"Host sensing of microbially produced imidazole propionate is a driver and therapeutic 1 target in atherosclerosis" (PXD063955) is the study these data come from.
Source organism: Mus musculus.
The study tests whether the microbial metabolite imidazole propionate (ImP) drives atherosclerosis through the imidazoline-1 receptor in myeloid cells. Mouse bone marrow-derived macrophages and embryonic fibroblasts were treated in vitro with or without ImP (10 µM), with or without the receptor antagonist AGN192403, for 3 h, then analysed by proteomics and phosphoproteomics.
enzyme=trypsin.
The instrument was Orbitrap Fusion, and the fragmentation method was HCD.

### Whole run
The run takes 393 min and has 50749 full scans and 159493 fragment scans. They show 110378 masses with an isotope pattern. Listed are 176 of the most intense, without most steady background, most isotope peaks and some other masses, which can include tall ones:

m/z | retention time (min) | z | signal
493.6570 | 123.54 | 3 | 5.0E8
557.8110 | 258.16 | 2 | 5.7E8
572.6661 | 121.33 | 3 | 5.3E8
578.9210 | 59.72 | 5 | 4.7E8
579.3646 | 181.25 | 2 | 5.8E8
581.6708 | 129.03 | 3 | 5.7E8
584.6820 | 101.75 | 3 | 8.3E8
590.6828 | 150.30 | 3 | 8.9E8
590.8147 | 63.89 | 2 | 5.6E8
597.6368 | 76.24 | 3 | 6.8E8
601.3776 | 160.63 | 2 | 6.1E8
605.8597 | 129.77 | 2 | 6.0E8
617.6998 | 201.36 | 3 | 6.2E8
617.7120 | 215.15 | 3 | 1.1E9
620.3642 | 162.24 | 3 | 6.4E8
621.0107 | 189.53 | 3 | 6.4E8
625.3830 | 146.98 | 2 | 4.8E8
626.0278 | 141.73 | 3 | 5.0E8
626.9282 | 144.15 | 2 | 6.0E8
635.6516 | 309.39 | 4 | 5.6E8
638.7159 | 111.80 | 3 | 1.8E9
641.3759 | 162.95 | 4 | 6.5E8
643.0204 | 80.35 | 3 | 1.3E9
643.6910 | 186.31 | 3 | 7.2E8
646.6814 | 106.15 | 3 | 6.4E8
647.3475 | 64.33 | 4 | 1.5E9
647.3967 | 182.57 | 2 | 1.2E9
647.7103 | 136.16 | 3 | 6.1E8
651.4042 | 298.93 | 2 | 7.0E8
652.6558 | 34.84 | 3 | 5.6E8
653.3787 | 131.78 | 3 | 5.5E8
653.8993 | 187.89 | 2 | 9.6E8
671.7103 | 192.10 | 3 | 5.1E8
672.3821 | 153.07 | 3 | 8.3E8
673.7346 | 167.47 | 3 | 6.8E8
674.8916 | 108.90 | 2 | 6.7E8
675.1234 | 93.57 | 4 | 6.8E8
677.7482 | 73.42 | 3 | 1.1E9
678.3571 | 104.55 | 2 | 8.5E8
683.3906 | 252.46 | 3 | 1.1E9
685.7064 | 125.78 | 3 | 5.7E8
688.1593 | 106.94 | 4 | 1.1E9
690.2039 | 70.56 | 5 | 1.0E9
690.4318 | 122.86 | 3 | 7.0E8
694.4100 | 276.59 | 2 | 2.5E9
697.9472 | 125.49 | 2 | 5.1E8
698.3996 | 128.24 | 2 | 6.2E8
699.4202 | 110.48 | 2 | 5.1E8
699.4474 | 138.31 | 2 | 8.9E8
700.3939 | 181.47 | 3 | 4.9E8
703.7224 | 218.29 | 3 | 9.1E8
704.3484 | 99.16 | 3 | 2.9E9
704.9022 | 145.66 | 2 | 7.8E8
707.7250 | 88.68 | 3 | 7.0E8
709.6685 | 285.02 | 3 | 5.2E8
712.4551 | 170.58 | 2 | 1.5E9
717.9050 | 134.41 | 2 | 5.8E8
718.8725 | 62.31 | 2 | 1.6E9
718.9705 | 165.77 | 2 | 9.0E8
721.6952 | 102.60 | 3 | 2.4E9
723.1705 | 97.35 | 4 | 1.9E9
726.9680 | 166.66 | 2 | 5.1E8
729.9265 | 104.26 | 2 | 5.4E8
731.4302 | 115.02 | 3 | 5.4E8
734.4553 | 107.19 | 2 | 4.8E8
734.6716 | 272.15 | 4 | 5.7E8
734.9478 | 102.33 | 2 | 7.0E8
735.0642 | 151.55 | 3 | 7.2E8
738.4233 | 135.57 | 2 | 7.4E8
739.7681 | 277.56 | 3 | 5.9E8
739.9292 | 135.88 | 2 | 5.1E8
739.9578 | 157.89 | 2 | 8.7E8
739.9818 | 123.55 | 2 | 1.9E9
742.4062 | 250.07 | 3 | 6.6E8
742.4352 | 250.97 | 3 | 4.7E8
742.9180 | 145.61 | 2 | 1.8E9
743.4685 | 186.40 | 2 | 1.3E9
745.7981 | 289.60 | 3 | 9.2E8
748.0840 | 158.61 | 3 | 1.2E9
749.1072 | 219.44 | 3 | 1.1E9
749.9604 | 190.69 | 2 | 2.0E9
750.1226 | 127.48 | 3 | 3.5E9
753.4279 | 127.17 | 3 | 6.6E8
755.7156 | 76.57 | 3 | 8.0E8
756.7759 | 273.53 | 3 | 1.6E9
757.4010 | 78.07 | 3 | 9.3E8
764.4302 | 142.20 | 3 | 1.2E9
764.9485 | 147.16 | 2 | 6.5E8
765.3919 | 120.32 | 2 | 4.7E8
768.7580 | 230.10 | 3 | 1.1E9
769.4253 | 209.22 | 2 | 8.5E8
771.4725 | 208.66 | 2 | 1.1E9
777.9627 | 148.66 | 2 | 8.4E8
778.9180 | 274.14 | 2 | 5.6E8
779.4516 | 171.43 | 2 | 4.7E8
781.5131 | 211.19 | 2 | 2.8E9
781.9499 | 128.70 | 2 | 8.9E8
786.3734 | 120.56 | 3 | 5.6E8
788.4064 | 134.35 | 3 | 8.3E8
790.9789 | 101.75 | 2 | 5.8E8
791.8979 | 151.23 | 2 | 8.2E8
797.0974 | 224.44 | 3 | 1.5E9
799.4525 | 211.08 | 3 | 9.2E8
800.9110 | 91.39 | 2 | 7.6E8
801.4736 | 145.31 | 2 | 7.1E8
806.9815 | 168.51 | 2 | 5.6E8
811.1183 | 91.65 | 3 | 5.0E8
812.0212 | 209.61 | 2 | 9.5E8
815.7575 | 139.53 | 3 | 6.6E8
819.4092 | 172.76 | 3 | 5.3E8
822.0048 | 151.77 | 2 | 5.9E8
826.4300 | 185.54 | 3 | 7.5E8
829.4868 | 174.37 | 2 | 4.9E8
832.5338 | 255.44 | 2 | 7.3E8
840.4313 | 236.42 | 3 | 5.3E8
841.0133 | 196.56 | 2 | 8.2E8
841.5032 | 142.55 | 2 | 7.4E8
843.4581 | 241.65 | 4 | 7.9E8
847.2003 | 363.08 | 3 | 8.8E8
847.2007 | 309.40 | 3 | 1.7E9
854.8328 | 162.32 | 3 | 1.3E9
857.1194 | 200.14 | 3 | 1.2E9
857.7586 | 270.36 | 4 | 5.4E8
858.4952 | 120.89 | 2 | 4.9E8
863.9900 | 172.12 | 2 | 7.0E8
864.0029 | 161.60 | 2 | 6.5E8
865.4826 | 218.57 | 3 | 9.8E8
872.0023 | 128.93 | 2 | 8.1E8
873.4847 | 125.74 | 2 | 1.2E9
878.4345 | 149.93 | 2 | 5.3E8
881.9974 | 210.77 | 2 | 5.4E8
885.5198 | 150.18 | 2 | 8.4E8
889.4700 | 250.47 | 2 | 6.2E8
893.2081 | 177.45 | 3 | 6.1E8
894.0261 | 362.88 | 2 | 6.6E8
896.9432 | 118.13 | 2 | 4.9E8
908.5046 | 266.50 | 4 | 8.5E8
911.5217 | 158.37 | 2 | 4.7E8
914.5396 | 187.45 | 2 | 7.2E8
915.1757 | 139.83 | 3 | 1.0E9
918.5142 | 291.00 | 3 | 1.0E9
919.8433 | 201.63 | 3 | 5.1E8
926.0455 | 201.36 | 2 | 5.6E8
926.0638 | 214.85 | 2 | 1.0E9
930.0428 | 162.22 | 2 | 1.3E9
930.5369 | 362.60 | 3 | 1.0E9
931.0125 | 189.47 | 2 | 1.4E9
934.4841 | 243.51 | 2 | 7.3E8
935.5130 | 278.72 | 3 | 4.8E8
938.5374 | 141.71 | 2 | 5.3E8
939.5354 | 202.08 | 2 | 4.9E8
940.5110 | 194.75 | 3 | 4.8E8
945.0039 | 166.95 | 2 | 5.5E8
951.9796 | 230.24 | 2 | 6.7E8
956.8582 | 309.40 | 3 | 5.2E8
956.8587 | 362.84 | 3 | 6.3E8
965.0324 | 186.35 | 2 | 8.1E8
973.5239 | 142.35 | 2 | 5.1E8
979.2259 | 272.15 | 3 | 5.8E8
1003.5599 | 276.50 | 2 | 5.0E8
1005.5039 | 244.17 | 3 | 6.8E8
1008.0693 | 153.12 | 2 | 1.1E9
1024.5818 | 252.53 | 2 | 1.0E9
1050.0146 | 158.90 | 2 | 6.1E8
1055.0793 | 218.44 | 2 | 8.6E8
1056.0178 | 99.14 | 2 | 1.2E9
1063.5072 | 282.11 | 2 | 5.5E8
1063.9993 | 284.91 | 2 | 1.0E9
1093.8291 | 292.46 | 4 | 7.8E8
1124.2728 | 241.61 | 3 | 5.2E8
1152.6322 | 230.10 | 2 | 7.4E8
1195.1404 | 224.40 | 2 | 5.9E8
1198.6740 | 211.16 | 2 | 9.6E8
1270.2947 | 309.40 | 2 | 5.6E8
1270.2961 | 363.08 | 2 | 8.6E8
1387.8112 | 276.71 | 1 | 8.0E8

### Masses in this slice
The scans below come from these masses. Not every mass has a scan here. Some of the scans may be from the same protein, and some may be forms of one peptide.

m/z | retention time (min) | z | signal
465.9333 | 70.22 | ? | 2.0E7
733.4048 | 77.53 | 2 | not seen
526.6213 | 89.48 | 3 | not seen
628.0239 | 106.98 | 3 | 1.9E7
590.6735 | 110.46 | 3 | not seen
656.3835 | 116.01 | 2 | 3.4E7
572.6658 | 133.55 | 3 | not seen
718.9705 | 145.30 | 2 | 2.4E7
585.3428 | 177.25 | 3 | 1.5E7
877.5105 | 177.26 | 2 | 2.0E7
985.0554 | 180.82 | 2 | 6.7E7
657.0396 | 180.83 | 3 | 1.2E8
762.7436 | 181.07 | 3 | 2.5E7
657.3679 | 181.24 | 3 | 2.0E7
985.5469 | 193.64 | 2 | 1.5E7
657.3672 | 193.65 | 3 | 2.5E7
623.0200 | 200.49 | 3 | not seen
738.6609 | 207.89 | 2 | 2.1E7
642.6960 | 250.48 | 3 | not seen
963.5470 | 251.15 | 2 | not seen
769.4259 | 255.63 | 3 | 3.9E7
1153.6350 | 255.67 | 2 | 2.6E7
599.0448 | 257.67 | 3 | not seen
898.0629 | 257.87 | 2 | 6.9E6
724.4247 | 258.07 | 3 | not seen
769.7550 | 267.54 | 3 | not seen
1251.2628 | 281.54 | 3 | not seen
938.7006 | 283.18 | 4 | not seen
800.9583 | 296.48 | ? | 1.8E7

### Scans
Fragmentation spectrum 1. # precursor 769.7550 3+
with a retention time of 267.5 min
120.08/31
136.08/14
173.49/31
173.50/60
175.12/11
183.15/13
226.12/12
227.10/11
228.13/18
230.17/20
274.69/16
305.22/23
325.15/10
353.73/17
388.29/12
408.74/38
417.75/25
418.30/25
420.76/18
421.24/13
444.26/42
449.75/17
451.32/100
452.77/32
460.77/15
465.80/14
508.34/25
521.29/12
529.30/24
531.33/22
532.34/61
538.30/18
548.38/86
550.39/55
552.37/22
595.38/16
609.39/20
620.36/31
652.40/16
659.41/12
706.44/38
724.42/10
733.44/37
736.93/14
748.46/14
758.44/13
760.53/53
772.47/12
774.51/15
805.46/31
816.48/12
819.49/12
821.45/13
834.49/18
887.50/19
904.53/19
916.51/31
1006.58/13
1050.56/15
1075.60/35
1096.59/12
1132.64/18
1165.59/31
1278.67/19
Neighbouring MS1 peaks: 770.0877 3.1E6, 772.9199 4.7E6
Fragment annotation: y_1 at 175.12, y_5 at 531.33, y_7 at 772.47, y_8 at 887.50, y_9 at 1050.56, y_10 at 1165.59, y_11 at 1278.67, b_1 at 418.30, b_2 at 532.34, b_4 at 758.44, b_6 at 916.51, Y immonium at 136.08, intact tag at 305.22
Proposed peptides:
1) [TMTpro]-LNPQ[Deamidated]TGLIDYDQLALTAR, probability 0.95
Source protein: Serine hydroxymethyltransferase, mitochondrial (Shmt2, Q9CZN7)

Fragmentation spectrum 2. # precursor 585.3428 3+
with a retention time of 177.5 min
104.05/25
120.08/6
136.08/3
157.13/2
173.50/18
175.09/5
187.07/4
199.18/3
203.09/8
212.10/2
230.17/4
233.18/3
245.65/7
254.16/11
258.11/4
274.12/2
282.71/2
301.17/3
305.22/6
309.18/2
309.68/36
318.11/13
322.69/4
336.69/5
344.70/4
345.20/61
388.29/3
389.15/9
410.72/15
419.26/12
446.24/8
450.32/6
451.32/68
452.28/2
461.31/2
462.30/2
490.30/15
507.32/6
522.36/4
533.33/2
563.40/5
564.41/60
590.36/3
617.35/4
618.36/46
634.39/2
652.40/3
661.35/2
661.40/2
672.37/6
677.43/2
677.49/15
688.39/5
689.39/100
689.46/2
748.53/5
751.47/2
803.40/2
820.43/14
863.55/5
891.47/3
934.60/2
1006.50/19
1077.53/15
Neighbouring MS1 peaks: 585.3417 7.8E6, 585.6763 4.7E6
Fragment annotation: y_1 at 451.32, y_2 at 564.41, y_2++ at 282.71, y_3 at 677.49, y_4 at 748.53, y_5 at 863.55, y_6 at 934.60, b_1 at 419.26, b_2 at 490.30, b_3 at 618.36, b_4 at 689.39, b_5 at 820.43, b_6 at 891.47, b_7 at 1006.50, b_8 at 1077.53, b_4-NH3 at 672.37, b_5-NH3 at 803.40, a_2 at 462.30, a_3 at 590.36, internal AM-CO at 175.09, internal AD at 187.07, internal AM at 203.09, internal ADA at 258.11, internal AMA at 274.12, internal MAD at 318.11, internal AMAD at 389.15, M immonium at 104.05, intact tag at 305.22
Proposed peptides:
1) [TMTpro]-NAQAMADALLK[TMTpro], probability 0.99
Source protein: Serine hydroxymethyltransferase, mitochondrial (Shmt2, Q9CZN7)

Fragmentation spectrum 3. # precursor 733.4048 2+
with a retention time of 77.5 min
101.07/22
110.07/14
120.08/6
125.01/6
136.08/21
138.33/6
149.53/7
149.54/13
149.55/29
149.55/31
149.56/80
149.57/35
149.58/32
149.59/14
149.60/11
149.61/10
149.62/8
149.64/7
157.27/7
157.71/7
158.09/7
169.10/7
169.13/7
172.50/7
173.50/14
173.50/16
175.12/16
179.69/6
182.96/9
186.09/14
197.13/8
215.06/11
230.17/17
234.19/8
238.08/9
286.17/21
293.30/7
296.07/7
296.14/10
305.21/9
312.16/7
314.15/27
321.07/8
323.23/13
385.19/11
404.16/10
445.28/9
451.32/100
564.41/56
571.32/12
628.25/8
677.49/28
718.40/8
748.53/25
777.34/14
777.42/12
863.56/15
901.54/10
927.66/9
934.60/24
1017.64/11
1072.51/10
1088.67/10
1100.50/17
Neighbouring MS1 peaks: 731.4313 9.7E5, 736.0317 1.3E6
Compared with scan 2, this peptide measures about 288.21 Da lighter. Shared peaks include that scan's y_1, y_2, y_3, y_4, y_5 and y_6.
Fragment annotation: y_1 at 451.32, y_2 at 564.41, y_3 at 677.49, y_4 at 748.53, y_5 at 863.56, y_6 at 934.60, b_2 at 186.09, b_3 at 314.15, b_4 at 385.19, y_7-CH4SO at 1017.64, y_8-CH4SO at 1088.67, b_3-H2O at 296.14, a_2 at 158.09, Q immonium at 101.07, intact tag at 305.21
Proposed peptides:
1) NAQAM[Oxidation]ADALLK[TMTpro], probability 0.99
Source protein: Serine hydroxymethyltransferase, mitochondrial (Shmt2, Q9CZN7)

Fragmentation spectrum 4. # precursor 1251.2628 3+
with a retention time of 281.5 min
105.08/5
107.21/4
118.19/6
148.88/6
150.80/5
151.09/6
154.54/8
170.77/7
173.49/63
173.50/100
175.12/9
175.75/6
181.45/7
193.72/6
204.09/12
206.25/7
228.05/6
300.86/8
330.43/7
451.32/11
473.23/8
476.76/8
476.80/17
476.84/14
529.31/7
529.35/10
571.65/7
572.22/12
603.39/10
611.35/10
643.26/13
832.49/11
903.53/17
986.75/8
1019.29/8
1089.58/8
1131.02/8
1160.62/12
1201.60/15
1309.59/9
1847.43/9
Fragment annotation: y_1 at 175.12, y_4 at 529.35, y_9 at 1201.60, b_3 at 603.39, b_5 at 832.49, b_6 at 903.53, b_8 at 1089.58, b_9 at 1160.62
Proposed peptides:
1) [TMTpro]-VAQTQAGEAAGGWTGQESLSDSDPEMWELLQR, probability 0.90
Source protein: Serine hydroxymethyltransferase, mitochondrial (Shmt2, Q9CZN7)

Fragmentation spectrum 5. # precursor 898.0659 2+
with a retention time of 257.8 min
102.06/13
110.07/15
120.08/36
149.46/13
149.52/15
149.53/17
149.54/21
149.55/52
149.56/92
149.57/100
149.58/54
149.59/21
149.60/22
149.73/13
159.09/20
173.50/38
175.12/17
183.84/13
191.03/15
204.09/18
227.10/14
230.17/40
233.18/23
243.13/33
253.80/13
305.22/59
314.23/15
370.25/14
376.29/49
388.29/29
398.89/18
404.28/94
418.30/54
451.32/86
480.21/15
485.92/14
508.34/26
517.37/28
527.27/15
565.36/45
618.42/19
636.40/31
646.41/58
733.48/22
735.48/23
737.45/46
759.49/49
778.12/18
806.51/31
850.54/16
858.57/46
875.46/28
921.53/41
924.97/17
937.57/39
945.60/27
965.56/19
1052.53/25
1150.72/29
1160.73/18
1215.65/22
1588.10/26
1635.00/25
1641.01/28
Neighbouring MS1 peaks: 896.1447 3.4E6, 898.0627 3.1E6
Fragment annotation: y_1 at 451.32, y_2 at 565.36, y_3 at 636.40, y_4 at 737.45, y_5 at 850.54, y_6 at 937.57, b_1 at 404.28, b_2 at 517.37, b_3 at 646.41, b_4 at 759.49, b_5 at 858.57, b_6 at 945.60, a_1 at 376.29, a_3 at 618.42, E immonium at 102.06, intact tag at 305.22
Proposed peptides:
1) [TMTpro]-VLELVSITANK[TMTpro], probability 0.99
Source protein: Serine hydroxymethyltransferase, mitochondrial (Shmt2, Q9CZN7)

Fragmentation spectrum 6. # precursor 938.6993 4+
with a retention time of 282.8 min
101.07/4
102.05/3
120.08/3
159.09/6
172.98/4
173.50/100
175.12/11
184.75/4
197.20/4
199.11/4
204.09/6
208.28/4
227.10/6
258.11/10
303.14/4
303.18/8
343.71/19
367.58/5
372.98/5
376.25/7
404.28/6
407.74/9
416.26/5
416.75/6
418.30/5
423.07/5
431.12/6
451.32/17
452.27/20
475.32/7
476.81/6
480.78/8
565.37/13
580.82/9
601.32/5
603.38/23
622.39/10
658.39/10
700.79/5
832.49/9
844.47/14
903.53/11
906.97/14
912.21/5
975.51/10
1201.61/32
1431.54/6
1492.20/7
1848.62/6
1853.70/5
The same neutral mass as scan 4, at another charge. The peaks in common include that scan's b_3, b_5, b_6, y_1 and y_9.
Fragment annotation: y_1 at 175.12, y_2 at 303.18, y_3 at 416.26, y_5 at 658.39, y_6 at 844.47, y_7 at 975.51, y_9 at 1201.61, b_1 at 404.28, b_2 at 475.32, b_3 at 603.38, b_5 at 832.49, b_6 at 903.53, internal AGE at 258.11, Q immonium at 101.07, E immonium at 102.05, W immonium at 159.09
Proposed peptides:
1) [TMTpro]-VAQTQAGEAAGGWTGQESLSDSDPEMWELLQR, probability 0.90
Source protein: Serine hydroxymethyltransferase, mitochondrial (Shmt2, Q9CZN7)

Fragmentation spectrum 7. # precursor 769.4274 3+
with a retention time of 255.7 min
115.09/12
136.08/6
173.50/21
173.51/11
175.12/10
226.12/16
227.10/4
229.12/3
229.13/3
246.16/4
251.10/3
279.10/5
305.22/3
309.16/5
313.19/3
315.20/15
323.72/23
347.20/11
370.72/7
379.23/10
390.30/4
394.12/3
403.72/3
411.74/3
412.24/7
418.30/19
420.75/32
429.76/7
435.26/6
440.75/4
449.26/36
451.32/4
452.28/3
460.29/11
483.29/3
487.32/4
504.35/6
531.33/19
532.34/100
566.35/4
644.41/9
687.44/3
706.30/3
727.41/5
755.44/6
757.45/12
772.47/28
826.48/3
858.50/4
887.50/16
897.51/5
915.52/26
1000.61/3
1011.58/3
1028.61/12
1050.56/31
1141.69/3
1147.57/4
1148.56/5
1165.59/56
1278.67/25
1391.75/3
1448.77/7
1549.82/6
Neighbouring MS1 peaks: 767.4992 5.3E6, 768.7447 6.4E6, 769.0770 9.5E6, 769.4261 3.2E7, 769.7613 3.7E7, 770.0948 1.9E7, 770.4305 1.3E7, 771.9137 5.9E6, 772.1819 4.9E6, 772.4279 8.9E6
Relative to scan 1, the neutral mass is about 0.98 Da lighter. Shared peaks include scan 1's b_2, y_1, y_5, y_7, y_8, y_9, y_10 and y_11. Shifted by that mass: that scan's b_4 to 757.45, b_6 to 915.52.
Fragment annotation: y_1 at 175.12, y_2 at 246.16, y_3 at 347.20, y_4 at 460.29, y_5 at 531.33, y_6 at 644.41, y_7 at 772.47, y_8 at 887.50, y_9 at 1050.56, y_10 at 1165.59, y_11 at 1278.67, y_12 at 1391.75, y_13 at 1448.77, y_14 at 1549.82, b_1 at 418.30, b_2 at 532.34, b_4 at 757.45, b_5 at 858.50, b_6 at 915.52, b_7 at 1028.61, b_8 at 1141.69, y_2-NH3 at 229.13, y_7-NH3 at 755.44, y_10-H2O at 1147.57, y_10-NH3 at 1148.56, b_6-H2O at 897.51, b_7-NH3 at 1011.58, a_1 at 390.30, a_2 at 504.35, a_7 at 1000.61, internal PQ at 226.12, internal ID at 229.12, internal DY-CO at 251.10, internal DY at 279.10, internal QLA at 313.19, internal DYD at 394.12, Y immonium at 136.08, intact tag at 305.22
Proposed peptides:
1) [TMTpro]-LNPQTGLIDYDQLALTAR, probability 0.99
Source protein: Serine hydroxymethyltransferase, mitochondrial (Shmt2, Q9CZN7)

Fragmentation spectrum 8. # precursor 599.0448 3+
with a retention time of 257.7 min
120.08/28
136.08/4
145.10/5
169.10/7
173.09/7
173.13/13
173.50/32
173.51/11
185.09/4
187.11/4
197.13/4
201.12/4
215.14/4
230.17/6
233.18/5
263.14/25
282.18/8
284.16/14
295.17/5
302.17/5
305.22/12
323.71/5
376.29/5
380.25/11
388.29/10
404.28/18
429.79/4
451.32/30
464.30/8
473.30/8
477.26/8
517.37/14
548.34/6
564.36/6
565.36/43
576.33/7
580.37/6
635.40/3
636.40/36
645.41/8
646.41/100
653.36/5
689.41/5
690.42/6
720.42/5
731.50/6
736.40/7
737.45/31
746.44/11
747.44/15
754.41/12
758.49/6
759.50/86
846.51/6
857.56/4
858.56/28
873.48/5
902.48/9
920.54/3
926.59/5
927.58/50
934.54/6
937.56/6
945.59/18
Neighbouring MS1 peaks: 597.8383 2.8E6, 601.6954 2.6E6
The same neutral mass as scan 5, in a different charge state and at about the same time. The peaks in common include that scan's b_4, b_5, b_6, y_1, y_2, y_3, y_4 and y_6.
Fragment annotation: y_1 at 451.32, y_2 at 565.36, y_3 at 636.40, y_4 at 737.45, y_6 at 937.56, b_1 at 404.28, b_2 at 517.37, b_3 at 646.41, b_4 at 759.50, b_5 at 858.56, b_6 at 945.59, y_2-NH3 at 548.34, y_4-NH3 at 720.42, y_6-NH3 at 920.54, b_6-H2O at 927.58, a_1 at 376.29, a_4 at 731.50, internal TA-CO at 145.10, internal VS-H2O at 169.10, internal TA at 173.09, internal SI-CO at 173.13, internal VS at 187.11, internal IT-H2O at 197.13, internal SI at 201.12, internal IT at 215.14, internal SIT-H2O at 284.16, internal SIT at 302.17, intact tag at 305.22
Proposed peptides:
1) [TMTpro]-VLELVSITANK[TMTpro], probability 0.99
Source protein: Serine hydroxymethyltransferase, mitochondrial (Shmt2, Q9CZN7)

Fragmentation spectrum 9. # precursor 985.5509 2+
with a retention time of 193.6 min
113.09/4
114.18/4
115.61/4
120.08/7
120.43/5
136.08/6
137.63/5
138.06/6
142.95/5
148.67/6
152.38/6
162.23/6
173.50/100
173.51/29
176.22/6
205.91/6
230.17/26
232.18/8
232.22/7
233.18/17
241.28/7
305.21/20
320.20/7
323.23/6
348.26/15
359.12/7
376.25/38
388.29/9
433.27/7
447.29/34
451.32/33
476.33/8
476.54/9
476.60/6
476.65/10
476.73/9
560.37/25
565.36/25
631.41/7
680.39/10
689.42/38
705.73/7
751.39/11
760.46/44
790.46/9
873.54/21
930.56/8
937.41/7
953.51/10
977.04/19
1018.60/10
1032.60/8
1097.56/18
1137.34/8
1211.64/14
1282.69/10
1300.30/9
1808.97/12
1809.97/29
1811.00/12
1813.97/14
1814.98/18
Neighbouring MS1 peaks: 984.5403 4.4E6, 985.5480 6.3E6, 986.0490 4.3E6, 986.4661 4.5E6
Fragment annotation: y_1 at 451.32, y_2 at 565.36, y_3 at 680.39, y_5 at 953.51, y_7 at 1097.56, b_1 at 376.25, b_2 at 447.29, b_3 at 560.37, b_4 at 689.42, b_5 at 760.46, b_6 at 873.54, b_7 at 930.56, a_1 at 348.26, precursor-NH3++ at 977.04, intact tag at 305.21
Proposed peptides:
1) [TMTpro]-AALEALGSC[Carbamidomethyl]LN[Deamidated]NK[TMTpro], probability 0.98
Source protein: Serine hydroxymethyltransferase, mitochondrial (Shmt2, Q9CZN7)

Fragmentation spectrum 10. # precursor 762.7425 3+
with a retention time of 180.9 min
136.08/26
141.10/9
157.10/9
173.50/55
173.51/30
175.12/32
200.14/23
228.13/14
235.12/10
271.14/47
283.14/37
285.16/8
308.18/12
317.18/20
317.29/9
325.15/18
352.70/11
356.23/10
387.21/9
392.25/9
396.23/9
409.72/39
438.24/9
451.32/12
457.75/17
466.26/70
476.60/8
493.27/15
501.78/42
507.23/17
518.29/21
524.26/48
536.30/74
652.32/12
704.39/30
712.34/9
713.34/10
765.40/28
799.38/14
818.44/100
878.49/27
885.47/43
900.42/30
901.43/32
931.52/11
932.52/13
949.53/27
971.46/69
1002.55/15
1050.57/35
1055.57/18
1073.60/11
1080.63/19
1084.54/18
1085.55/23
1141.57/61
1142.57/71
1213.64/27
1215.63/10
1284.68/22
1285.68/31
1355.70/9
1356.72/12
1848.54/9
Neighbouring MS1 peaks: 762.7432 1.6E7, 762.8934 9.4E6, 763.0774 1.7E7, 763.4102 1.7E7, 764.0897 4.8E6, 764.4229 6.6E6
Fragment annotation: y_1 at 175.12, y_4 at 524.26, y_5 at 652.32, y_6 at 765.40, y_7 at 878.49, y_8 at 949.53, y_9 at 1050.57, y_10 at 1213.64, y_11 at 1284.68, y_12 at 1355.70, b_1 at 392.25, b_3 at 536.30, b_5 at 704.39, b_6 at 818.44, b_7 at 931.52, b_8 at 1002.55, b_9 at 1073.60, y_4-NH3 at 507.23, y_8-H2O++ at 466.26, b_3-H2O at 518.29, b_9-H2O at 1055.57, internal NL-CO at 200.14, internal NL at 228.13, internal PH at 235.12, internal PAN at 283.14, internal PANL at 396.23, Y immonium at 136.08, b_7 isotope at 932.52, y_11 isotope at 1285.68
Proposed peptides:
1) [TMTpro]-SGSPANLAAYTALLQPHDR, probability 0.99
Source protein: Serine hydroxymethyltransferase, mitochondrial (Shmt2, Q9CZN7)

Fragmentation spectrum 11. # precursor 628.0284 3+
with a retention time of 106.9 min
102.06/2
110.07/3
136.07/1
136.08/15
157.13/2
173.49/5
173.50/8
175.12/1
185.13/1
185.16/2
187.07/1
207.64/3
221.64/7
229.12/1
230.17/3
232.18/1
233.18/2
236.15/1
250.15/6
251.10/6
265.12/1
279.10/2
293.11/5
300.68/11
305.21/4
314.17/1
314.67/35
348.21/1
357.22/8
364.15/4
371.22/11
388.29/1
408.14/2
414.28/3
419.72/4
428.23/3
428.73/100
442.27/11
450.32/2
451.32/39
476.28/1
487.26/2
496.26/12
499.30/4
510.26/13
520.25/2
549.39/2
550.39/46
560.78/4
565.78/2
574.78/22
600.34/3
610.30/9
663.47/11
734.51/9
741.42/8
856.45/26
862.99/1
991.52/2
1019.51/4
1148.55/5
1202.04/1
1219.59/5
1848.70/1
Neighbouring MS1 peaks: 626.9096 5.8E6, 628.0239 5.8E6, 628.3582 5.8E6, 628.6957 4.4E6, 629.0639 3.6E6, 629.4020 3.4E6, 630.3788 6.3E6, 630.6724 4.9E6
Fragment annotation: y_1 at 451.32, y_2 at 550.39, y_3 at 663.47, y_4 at 734.51, b_1 at 442.27, b_1++ at 221.64, b_2 at 499.30, b_2++ at 250.15, b_3++ at 314.67, b_4 at 741.42, b_4++ at 371.22, b_5 at 856.45, b_5++ at 428.73, b_6 at 1019.51, b_6++ at 510.26, b_7 at 1148.55, b_7++ at 574.78, b_8 at 1219.59, b_8++ at 610.30, b_5-H2O++ at 419.72, b_7-H2O++ at 565.78, a_1 at 414.28, a_3 at 600.34, a_6 at 991.52, internal AI-CO at 157.13, internal AI at 185.13, internal GE at 187.07, internal ID at 229.12, internal DY-CO at 251.10, internal YE-CO at 265.12, internal DY at 279.10, internal YE at 293.11, internal EAI at 314.17, internal YEA at 364.15, internal DYE at 408.14, E immonium at 102.06, H immonium at 110.07, Y immonium at 136.08, intact tag at 305.21
Proposed peptides:
1) [TMTpro]-HGEIDYEAIVK[TMTpro], probability 0.90
Source protein: 26S proteasome regulatory subunit 10B (Psmc6, P62334)

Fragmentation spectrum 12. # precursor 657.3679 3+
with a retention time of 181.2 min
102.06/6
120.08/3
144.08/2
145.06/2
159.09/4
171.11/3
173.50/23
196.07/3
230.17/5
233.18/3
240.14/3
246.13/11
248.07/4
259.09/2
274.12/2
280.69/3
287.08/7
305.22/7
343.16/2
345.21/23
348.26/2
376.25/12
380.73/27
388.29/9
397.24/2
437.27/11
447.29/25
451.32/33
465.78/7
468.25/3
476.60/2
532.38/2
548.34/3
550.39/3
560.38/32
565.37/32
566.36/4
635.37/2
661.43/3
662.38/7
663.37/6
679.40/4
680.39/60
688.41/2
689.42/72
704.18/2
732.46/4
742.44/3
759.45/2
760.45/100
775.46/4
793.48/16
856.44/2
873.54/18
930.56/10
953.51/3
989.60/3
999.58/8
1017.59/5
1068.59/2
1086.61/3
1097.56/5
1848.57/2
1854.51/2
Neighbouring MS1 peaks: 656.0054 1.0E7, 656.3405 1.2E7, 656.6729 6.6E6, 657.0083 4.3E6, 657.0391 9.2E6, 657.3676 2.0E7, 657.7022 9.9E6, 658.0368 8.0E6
Same neutral mass as scan 9, in a different charge state, but 12 min earlier. Recurring here: that scan's b_5, b_6, b_7, y_1, y_2, y_3, y_5 and y_7.
Fragment annotation: y_1 at 451.32, y_2 at 565.37, y_3 at 680.39, y_4 at 793.48, y_4++ at 397.24, y_5 at 953.51, y_7 at 1097.56, b_1 at 376.25, b_2 at 447.29, b_3 at 560.38, b_4 at 689.42, b_5 at 760.45, b_6 at 873.54, b_7 at 930.56, b_8 at 1017.59, y_2-NH3 at 548.34, y_3-H2O at 662.38, y_3-NH3 at 663.37, b_5-H2O at 742.44, b_8-H2O at 999.58, a_1 at 348.26, a_3 at 532.38, a_4 at 661.43, a_5 at 732.46, a_8 at 989.60, internal GS at 145.06, internal LG at 171.11, internal C[Carbamidomethyl]L-CO at 246.13, internal SC[Carbamidomethyl] at 248.07, internal C[Carbamidomethyl]L at 274.12, internal LN[Deamidated]N at 343.16, E immonium at 102.06, intact tag at 305.22
Proposed peptides:
1) [TMTpro]-AALEALGSC[Carbamidomethyl]LN[Deamidated]NK[TMTpro], probability 0.99
Source protein: Serine hydroxymethyltransferase, mitochondrial (Shmt2, Q9CZN7)

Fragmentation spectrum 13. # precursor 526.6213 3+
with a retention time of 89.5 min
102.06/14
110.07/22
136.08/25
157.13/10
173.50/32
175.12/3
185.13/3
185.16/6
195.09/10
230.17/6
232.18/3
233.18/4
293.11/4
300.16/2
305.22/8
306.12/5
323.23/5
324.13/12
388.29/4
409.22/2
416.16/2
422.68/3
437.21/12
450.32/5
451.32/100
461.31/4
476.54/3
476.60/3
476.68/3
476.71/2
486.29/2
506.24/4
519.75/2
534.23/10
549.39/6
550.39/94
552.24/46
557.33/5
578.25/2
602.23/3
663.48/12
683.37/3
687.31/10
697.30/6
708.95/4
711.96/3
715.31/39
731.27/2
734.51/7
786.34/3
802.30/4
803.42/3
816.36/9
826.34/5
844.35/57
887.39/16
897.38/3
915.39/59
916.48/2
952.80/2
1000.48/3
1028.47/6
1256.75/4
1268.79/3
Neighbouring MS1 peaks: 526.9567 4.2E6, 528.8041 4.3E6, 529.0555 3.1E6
Against scan 11, the neutral mass is about 304.22 Da lighter. Recurring here: that scan's y_1, y_2, y_3 and y_4. Shifted by that mass, divided by the ion's charge: that scan's b_6 to 715.31, b_7 to 844.35, b_7++ to 422.68, b_8 to 915.39.
Fragment annotation: y_1 at 451.32, y_2 at 550.39, y_3 at 663.48, y_4 at 734.51, b_2 at 195.09, b_3 at 324.13, b_4 at 437.21, b_5 at 552.24, b_6 at 715.31, b_7 at 844.35, b_7++ at 422.68, b_8 at 915.39, b_9 at 1028.47, b_3-H2O at 306.12, b_5-H2O at 534.23, b_6-H2O at 697.30, b_7-H2O at 826.34, b_8-H2O at 897.38, a_4 at 409.22, a_6 at 687.31, a_7 at 816.36, a_8 at 887.39, a_9 at 1000.48, internal AI-CO at 157.13, internal AI at 185.13, internal YE at 293.11, internal GEI at 300.16, E immonium at 102.06, H immonium at 110.07, Y immonium at 136.08, intact tag at 305.22
Proposed peptides:
1) HGEIDYEAIVK[TMTpro], probability 0.99
Source protein: 26S proteasome regulatory subunit 10B (Psmc6, P62334)

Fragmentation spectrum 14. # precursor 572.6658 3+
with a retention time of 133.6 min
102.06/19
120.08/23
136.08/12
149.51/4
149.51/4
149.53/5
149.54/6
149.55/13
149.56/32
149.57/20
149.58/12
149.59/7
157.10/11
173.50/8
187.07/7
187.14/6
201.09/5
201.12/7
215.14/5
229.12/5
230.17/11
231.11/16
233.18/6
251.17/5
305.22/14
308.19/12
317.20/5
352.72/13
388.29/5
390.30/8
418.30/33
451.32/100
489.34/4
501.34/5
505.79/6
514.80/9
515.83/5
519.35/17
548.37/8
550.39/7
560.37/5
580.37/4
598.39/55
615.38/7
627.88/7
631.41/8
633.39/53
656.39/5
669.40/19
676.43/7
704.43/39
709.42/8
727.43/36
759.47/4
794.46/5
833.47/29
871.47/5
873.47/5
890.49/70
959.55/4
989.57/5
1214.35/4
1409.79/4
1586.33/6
Fragment annotation: y_1 at 451.32, y_2 at 598.39, y_3 at 727.43, b_1 at 418.30, b_2 at 519.35, b_3 at 633.39, b_4 at 704.43, b_5 at 833.47, b_6 at 890.49, b_7 at 989.57, y_3-H2O at 709.42, b_2-H2O at 501.34, b_3-H2O at 615.38, b_6-NH3 at 873.47, a_1 at 390.30, a_4 at 676.43, internal GV at 157.10, internal EG at 187.07, internal AE at 201.09, internal VE-CO at 201.12, internal VE at 229.12, E immonium at 102.06, F immonium at 120.08, intact tag at 305.22
Proposed peptides:
1) [TMTpro]-LTNAEGVEFK[TMTpro], probability 0.99
Source protein: Signal recognition particle subunit SRP72 (Srp72, F8VQC1)

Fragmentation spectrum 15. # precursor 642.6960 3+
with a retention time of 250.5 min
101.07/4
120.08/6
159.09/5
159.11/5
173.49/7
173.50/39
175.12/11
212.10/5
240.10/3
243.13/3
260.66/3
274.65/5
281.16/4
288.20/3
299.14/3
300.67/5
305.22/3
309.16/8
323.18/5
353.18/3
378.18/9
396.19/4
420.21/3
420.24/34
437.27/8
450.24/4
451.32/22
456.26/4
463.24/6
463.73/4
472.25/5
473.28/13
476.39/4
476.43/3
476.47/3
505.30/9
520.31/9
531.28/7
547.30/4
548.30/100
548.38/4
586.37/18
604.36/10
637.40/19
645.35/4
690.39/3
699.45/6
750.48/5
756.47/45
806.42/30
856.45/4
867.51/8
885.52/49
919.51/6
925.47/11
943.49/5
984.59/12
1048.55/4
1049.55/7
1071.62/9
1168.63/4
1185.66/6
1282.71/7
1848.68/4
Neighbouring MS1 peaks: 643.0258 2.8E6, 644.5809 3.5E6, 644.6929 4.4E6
Fragment annotation: y_1 at 451.32, y_2 at 637.40, y_3 at 750.48, b_2 at 505.30, b_3 at 604.36, b_5 at 806.42, b_6 at 919.51, b_7 at 1048.55, Q immonium at 101.07, W immonium at 159.09, intact tag at 305.22
Proposed peptides:
1) [TMTpro]-EAVSDLEQLWK[TMTpro], probability 0.90
Source protein: Signal recognition particle subunit SRP72 (Srp72, F8VQC1)
Probable co-eluting peptide: [TMTpro]-DQPPNSVEGLLNALR/3 at m/z 643.02, with y_1 at 175.12, y_2 at 288.20, y_4 at 473.28, b_2 at 548.30, y_5 at 586.37, b_3 at 645.35, y_6 at 699.45, y_7 at 756.47, b_5 at 856.45, y_8 at 885.52, b_6 at 943.49, y_9 at 984.59, y_10 at 1071.62, y_11 at 1185.66, y_12 at 1282.71

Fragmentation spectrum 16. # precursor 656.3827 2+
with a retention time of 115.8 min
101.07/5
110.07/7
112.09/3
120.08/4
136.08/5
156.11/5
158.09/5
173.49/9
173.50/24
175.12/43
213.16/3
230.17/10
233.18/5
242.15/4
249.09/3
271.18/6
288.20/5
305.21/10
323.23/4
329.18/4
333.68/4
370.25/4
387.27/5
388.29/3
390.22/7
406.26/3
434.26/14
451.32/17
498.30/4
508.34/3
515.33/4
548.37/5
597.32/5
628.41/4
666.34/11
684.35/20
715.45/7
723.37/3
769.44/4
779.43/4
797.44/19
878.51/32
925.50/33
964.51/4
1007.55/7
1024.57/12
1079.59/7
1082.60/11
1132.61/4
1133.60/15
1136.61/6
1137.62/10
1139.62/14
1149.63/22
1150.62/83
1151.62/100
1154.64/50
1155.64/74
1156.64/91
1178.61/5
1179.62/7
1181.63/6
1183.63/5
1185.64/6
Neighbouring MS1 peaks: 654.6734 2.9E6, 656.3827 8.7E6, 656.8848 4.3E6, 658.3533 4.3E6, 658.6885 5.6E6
Fragment annotation: y_1 at 175.12, y_2 at 288.20, y_3 at 387.27, y_4 at 515.33, y_5 at 628.41, y_6 at 715.45, y_7 at 878.51, b_1 at 434.26, b_2 at 597.32, b_3 at 684.35, b_4 at 797.44, b_5 at 925.50, b_6 at 1024.57, y_1-NH3 at 158.09, y_2-NH3 at 271.18, y_3-NH3 at 370.25, y_4-NH3 at 498.30, b_3-H2O at 666.34, b_4-H2O at 779.43, a_1 at 406.26, a_4 at 769.44, internal SLQ at 329.18, Q immonium at 101.07, R-NH3 immonium at 112.09, Y immonium at 136.08, intact tag at 305.21
Proposed peptides:
1) [TMTpro]-EYSLQVLR, probability 0.99
Source protein: Serine hydroxymethyltransferase, mitochondrial (Shmt2, Q9CZN7)

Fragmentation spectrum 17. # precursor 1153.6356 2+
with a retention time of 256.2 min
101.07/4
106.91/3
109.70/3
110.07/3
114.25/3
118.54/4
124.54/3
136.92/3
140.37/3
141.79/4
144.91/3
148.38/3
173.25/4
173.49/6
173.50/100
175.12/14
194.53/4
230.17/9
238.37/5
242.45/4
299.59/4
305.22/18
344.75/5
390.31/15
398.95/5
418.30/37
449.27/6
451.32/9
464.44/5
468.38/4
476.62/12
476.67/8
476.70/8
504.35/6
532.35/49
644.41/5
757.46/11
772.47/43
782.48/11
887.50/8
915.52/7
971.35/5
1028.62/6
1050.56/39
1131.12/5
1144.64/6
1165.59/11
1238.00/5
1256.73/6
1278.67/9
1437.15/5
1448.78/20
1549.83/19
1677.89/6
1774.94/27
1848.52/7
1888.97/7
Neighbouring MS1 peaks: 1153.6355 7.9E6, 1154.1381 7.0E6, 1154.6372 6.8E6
The same neutral mass as scan 7, at another charge. Recurring here: that scan's y_6, y_7, y_8, y_9, y_10, y_11, y_13 and y_14.
Fragment annotation: y_1 at 175.12, y_6 at 644.41, y_7 at 772.47, y_8 at 887.50, y_9 at 1050.56, y_10 at 1165.59, y_11 at 1278.67, y_13 at 1448.78, y_14 at 1549.83, y_15 at 1677.89, y_16 at 1774.94, y_17 at 1888.97, b_1 at 418.30, b_2 at 532.35, b_4 at 757.46, b_6 at 915.52, b_7 at 1028.62, b_9 at 1256.73, a_1 at 390.31, a_2 at 504.35, precursor-H2O++ at 1144.64, Q immonium at 101.07, intact tag at 305.22
Proposed peptides:
1) [TMTpro]-LNPQTGLIDYDQLALTAR, probability 0.99
Source protein: Serine hydroxymethyltransferase, mitochondrial (Shmt2, Q9CZN7)

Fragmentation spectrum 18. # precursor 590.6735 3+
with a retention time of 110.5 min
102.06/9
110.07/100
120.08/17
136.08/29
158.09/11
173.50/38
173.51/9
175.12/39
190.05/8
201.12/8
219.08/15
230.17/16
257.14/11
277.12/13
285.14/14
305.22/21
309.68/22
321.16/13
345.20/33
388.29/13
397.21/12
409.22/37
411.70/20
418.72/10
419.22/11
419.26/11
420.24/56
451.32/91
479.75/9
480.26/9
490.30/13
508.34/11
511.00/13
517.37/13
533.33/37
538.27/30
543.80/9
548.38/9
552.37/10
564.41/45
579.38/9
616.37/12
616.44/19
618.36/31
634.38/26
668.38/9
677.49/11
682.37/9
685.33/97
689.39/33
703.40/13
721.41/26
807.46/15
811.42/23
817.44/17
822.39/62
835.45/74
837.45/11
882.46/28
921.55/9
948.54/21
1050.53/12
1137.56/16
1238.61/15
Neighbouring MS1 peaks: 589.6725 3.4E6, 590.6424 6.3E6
Relative to scan 3, this peptide measures about 304.20 Da heavier. Recurring here: that scan's y_1, y_2 and y_3. Shifted by that mass: scan 3's b_2 to 490.30, b_3 to 618.36, b_4 to 689.39.
Fragment annotation: y_1 at 451.32, y_2 at 564.41, y_3 at 677.49, b_1 at 419.26, b_2 at 490.30, b_3 at 618.36, b_4 at 689.39, intact tag at 305.22
Proposed peptides:
1) [TMTpro]-NAQAM[Oxidation]ADALLK[TMTpro], probability 0.99
Source protein: Serine hydroxymethyltransferase, mitochondrial (Shmt2, Q9CZN7)
Probable co-eluting peptide: [TMTpro]-DITSNIHFEAYR/3 at m/z 590.64, with y_1 at 175.12, y_3 at 409.22, b_2 at 533.33, y_4 at 538.27, b_3 at 634.38, y_5 at 685.33, b_4 at 721.41, y_6 at 822.39, b_5 at 835.45, b_6 at 948.54

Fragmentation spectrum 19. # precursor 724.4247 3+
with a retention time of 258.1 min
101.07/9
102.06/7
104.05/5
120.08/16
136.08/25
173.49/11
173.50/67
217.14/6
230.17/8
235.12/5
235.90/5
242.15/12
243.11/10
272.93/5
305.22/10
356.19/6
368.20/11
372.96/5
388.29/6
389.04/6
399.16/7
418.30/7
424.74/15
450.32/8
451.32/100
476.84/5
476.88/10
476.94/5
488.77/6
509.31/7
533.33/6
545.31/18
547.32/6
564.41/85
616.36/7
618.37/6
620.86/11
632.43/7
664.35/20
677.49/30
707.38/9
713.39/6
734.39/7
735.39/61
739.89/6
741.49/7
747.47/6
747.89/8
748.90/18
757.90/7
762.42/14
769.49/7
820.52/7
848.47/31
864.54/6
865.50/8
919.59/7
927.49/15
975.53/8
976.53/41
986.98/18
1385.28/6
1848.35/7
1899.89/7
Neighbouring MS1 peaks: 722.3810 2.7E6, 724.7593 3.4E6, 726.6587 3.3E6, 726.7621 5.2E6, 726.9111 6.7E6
Fragment annotation: y_1 at 451.32, y_2 at 564.41, y_3 at 677.49, y_5 at 919.59, b_3 at 664.35, b_4 at 735.39, b_5 at 848.47, b_6 at 976.53, internal LQ at 242.15, internal NQ at 243.11, internal NQI at 356.19, Q immonium at 101.07, E immonium at 102.06, Y immonium at 136.08, intact tag at 305.22
Proposed peptides:
1) [TMTpro]-TEEALQLYNQIIK[TMTpro], probability 0.99
Source protein: Signal recognition particle subunit SRP72 (Srp72, F8VQC1)

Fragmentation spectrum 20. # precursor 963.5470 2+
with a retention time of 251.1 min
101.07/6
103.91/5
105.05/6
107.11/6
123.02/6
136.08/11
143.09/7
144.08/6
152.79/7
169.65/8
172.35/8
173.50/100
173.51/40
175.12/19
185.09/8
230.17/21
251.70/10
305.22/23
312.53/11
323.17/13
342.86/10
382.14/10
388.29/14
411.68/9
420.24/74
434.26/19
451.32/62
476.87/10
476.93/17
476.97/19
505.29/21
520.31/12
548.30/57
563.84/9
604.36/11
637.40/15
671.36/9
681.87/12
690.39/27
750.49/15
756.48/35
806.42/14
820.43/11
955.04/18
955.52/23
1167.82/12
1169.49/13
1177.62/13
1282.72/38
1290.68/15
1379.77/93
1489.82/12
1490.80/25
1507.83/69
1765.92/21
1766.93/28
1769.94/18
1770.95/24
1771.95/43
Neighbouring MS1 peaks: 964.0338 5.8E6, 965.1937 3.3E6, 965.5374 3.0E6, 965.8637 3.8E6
The same neutral mass as scan 15, at another charge. The peaks in common include that scan's b_2, b_3, b_5, y_1, y_2 and y_3.
Fragment annotation: y_1 at 451.32, y_2 at 637.40, y_3 at 750.49, b_1 at 434.26, b_2 at 505.29, b_3 at 604.36, b_5 at 806.42, precursor-NH3++ at 955.04, Q immonium at 101.07, intact tag at 305.22
Proposed peptides:
1) [TMTpro]-EAVSDLEQLWK[TMTpro], probability 0.90
Source protein: Signal recognition particle subunit SRP72 (Srp72, F8VQC1)
Probable co-eluting peptide: [TMTpro]-DQPPNSVEGLLNALR/2 at m/z 964.04, with y_1 at 175.12, b_2 at 548.30, y_7 at 756.48, y_12 at 1282.72, y_13 at 1379.77, y_14 at 1507.83

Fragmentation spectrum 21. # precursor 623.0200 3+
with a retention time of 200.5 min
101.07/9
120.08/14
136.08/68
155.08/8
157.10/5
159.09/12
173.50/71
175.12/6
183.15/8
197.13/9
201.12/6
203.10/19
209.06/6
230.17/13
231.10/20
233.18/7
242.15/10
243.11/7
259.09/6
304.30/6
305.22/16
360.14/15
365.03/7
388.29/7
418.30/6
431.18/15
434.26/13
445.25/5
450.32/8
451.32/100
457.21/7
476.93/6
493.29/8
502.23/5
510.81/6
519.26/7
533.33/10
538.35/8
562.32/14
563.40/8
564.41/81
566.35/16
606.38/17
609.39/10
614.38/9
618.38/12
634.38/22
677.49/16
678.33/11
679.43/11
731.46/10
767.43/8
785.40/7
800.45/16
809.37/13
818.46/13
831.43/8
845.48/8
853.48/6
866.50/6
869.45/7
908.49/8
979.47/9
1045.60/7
Against scan 19, the neutral mass is about 304.21 Da lighter. The peaks in common include that scan's y_1, y_2 and y_3. Moved by the same mass: scan 19's b_3 to 360.14, b_4 to 431.18.
Fragment annotation: y_1 at 451.32, y_2 at 564.41, y_3 at 677.49, b_2 at 231.10, b_3 at 360.14, b_4 at 431.18, b_7 at 785.40, a_2 at 203.10, internal QLYN at 519.26, Q immonium at 101.07, Y immonium at 136.08, intact tag at 305.22
Proposed peptides:
1) TEEALQLYNQIIK[TMTpro], probability 0.99
Source protein: Signal recognition particle subunit SRP72 (Srp72, F8VQC1)

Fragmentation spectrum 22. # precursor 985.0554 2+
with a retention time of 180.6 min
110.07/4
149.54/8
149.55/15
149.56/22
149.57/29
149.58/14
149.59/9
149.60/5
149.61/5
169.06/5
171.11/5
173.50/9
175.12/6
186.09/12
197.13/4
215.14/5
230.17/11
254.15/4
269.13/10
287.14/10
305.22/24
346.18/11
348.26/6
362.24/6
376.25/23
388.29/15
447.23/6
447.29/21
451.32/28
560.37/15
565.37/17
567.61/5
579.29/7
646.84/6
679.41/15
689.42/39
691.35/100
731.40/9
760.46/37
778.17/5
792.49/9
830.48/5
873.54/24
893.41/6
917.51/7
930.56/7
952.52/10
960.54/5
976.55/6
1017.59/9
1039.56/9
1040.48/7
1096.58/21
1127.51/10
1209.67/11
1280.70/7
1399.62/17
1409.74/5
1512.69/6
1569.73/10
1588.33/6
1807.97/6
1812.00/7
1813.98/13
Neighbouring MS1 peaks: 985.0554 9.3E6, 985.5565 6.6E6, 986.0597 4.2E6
Compared with scan 12, this peptide measures about 0.99 Da lighter. The peaks in common include scan 12's b_3, b_4, b_5, b_6, b_7, b_8, y_1 and y_2. Moved by the same mass: scan 12's y_3 to 679.41, y_4 to 792.49, y_5 to 952.52, y_7 to 1096.58.
Fragment annotation: y_1 at 451.32, y_2 at 565.37, y_3 at 679.41, y_4 at 792.49, y_5 at 952.52, y_6 at 1039.56, y_7 at 1096.58, y_8 at 1209.67, y_9 at 1280.70, y_10 at 1409.74, b_1 at 376.25, b_2 at 447.29, b_3 at 560.37, b_4 at 689.42, b_5 at 760.46, b_6 at 873.54, b_7 at 930.56, b_8 at 1017.59, a_1 at 348.26, precursor-NH3++ at 976.55, intact tag at 305.22
Proposed peptides:
1) [TMTpro]-AALEALGSC[Carbamidomethyl]LNNK[TMTpro], probability 0.99
Source protein: Serine hydroxymethyltransferase, mitochondrial (Shmt2, Q9CZN7)

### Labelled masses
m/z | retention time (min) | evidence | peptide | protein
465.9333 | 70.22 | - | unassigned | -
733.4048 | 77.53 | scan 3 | NAQAM[Oxidation]ADALLK[TMTpro] | Shmt2
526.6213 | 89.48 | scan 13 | HGEIDYEAIVK[TMTpro] | Psmc6
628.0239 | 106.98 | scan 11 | [TMTpro]-HGEIDYEAIVK[TMTpro] | Psmc6
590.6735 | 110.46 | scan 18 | [TMTpro]-NAQAM[Oxidation]ADALLK[TMTpro] | Shmt2
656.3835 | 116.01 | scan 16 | [TMTpro]-EYSLQVLR | Shmt2
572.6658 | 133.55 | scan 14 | [TMTpro]-LTNAEGVEFK[TMTpro] | Srp72
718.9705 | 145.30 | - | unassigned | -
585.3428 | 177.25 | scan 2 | [TMTpro]-NAQAMADALLK[TMTpro] | Shmt2
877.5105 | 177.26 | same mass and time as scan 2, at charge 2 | [TMTpro]-NAQAMADALLK[TMTpro] | Shmt2
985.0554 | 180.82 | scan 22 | [TMTpro]-AALEALGSC[Carbamidomethyl]LNNK[TMTpro] | Shmt2
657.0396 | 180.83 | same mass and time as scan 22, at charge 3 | [TMTpro]-AALEALGSC[Carbamidomethyl]LNNK[TMTpro] | Shmt2
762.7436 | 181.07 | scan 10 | [TMTpro]-SGSPANLAAYTALLQPHDR | Shmt2
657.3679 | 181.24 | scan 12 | [TMTpro]-AALEALGSC[Carbamidomethyl]LN[Deamidated]NK[TMTpro] | Shmt2
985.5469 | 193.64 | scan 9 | [TMTpro]-AALEALGSC[Carbamidomethyl]LN[Deamidated]NK[TMTpro] | Shmt2
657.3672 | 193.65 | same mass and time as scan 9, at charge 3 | [TMTpro]-AALEALGSC[Carbamidomethyl]LN[Deamidated]NK[TMTpro] | Shmt2
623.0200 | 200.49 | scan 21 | TEEALQLYNQIIK[TMTpro] | Srp72
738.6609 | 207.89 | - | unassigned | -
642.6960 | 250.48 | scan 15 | [TMTpro]-EAVSDLEQLWK[TMTpro] | Srp72
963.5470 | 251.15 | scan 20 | [TMTpro]-EAVSDLEQLWK[TMTpro] | Srp72
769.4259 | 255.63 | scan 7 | [TMTpro]-LNPQTGLIDYDQLALTAR | Shmt2
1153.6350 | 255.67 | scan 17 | [TMTpro]-LNPQTGLIDYDQLALTAR | Shmt2
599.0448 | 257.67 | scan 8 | [TMTpro]-VLELVSITANK[TMTpro] | Shmt2
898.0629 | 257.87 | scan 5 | [TMTpro]-VLELVSITANK[TMTpro] | Shmt2
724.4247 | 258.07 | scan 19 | [TMTpro]-TEEALQLYNQIIK[TMTpro] | Srp72
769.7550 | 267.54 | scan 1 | [TMTpro]-LNPQ[Deamidated]TGLIDYDQLALTAR | Shmt2
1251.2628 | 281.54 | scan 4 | [TMTpro]-VAQTQAGEAAGGWTGQESLSDSDPEMWELLQR | Shmt2
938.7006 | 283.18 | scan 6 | [TMTpro]-VAQTQAGEAAGGWTGQESLSDSDPEMWELLQR | Shmt2
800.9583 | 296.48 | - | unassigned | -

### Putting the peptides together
- Scans 1, 2, 3, 4, 5, 6, 7, 8, 9, 10, 12, 16, 17, 18 and 22: 7 peptides of Serine hydroxymethyltransferase, mitochondrial (Shmt2, Q9CZN7). These scans cover residues 31-62, 83-95, 142-160, 197-214, 349-367 and 399-409 of its 504 residues.
- Scans 14, 15, 19, 20 and 21: 3 peptides of Signal recognition particle subunit SRP72 (Srp72, F8VQC1). These scans cover residues 242-254, 288-297 and 465-475 of its 671 residues.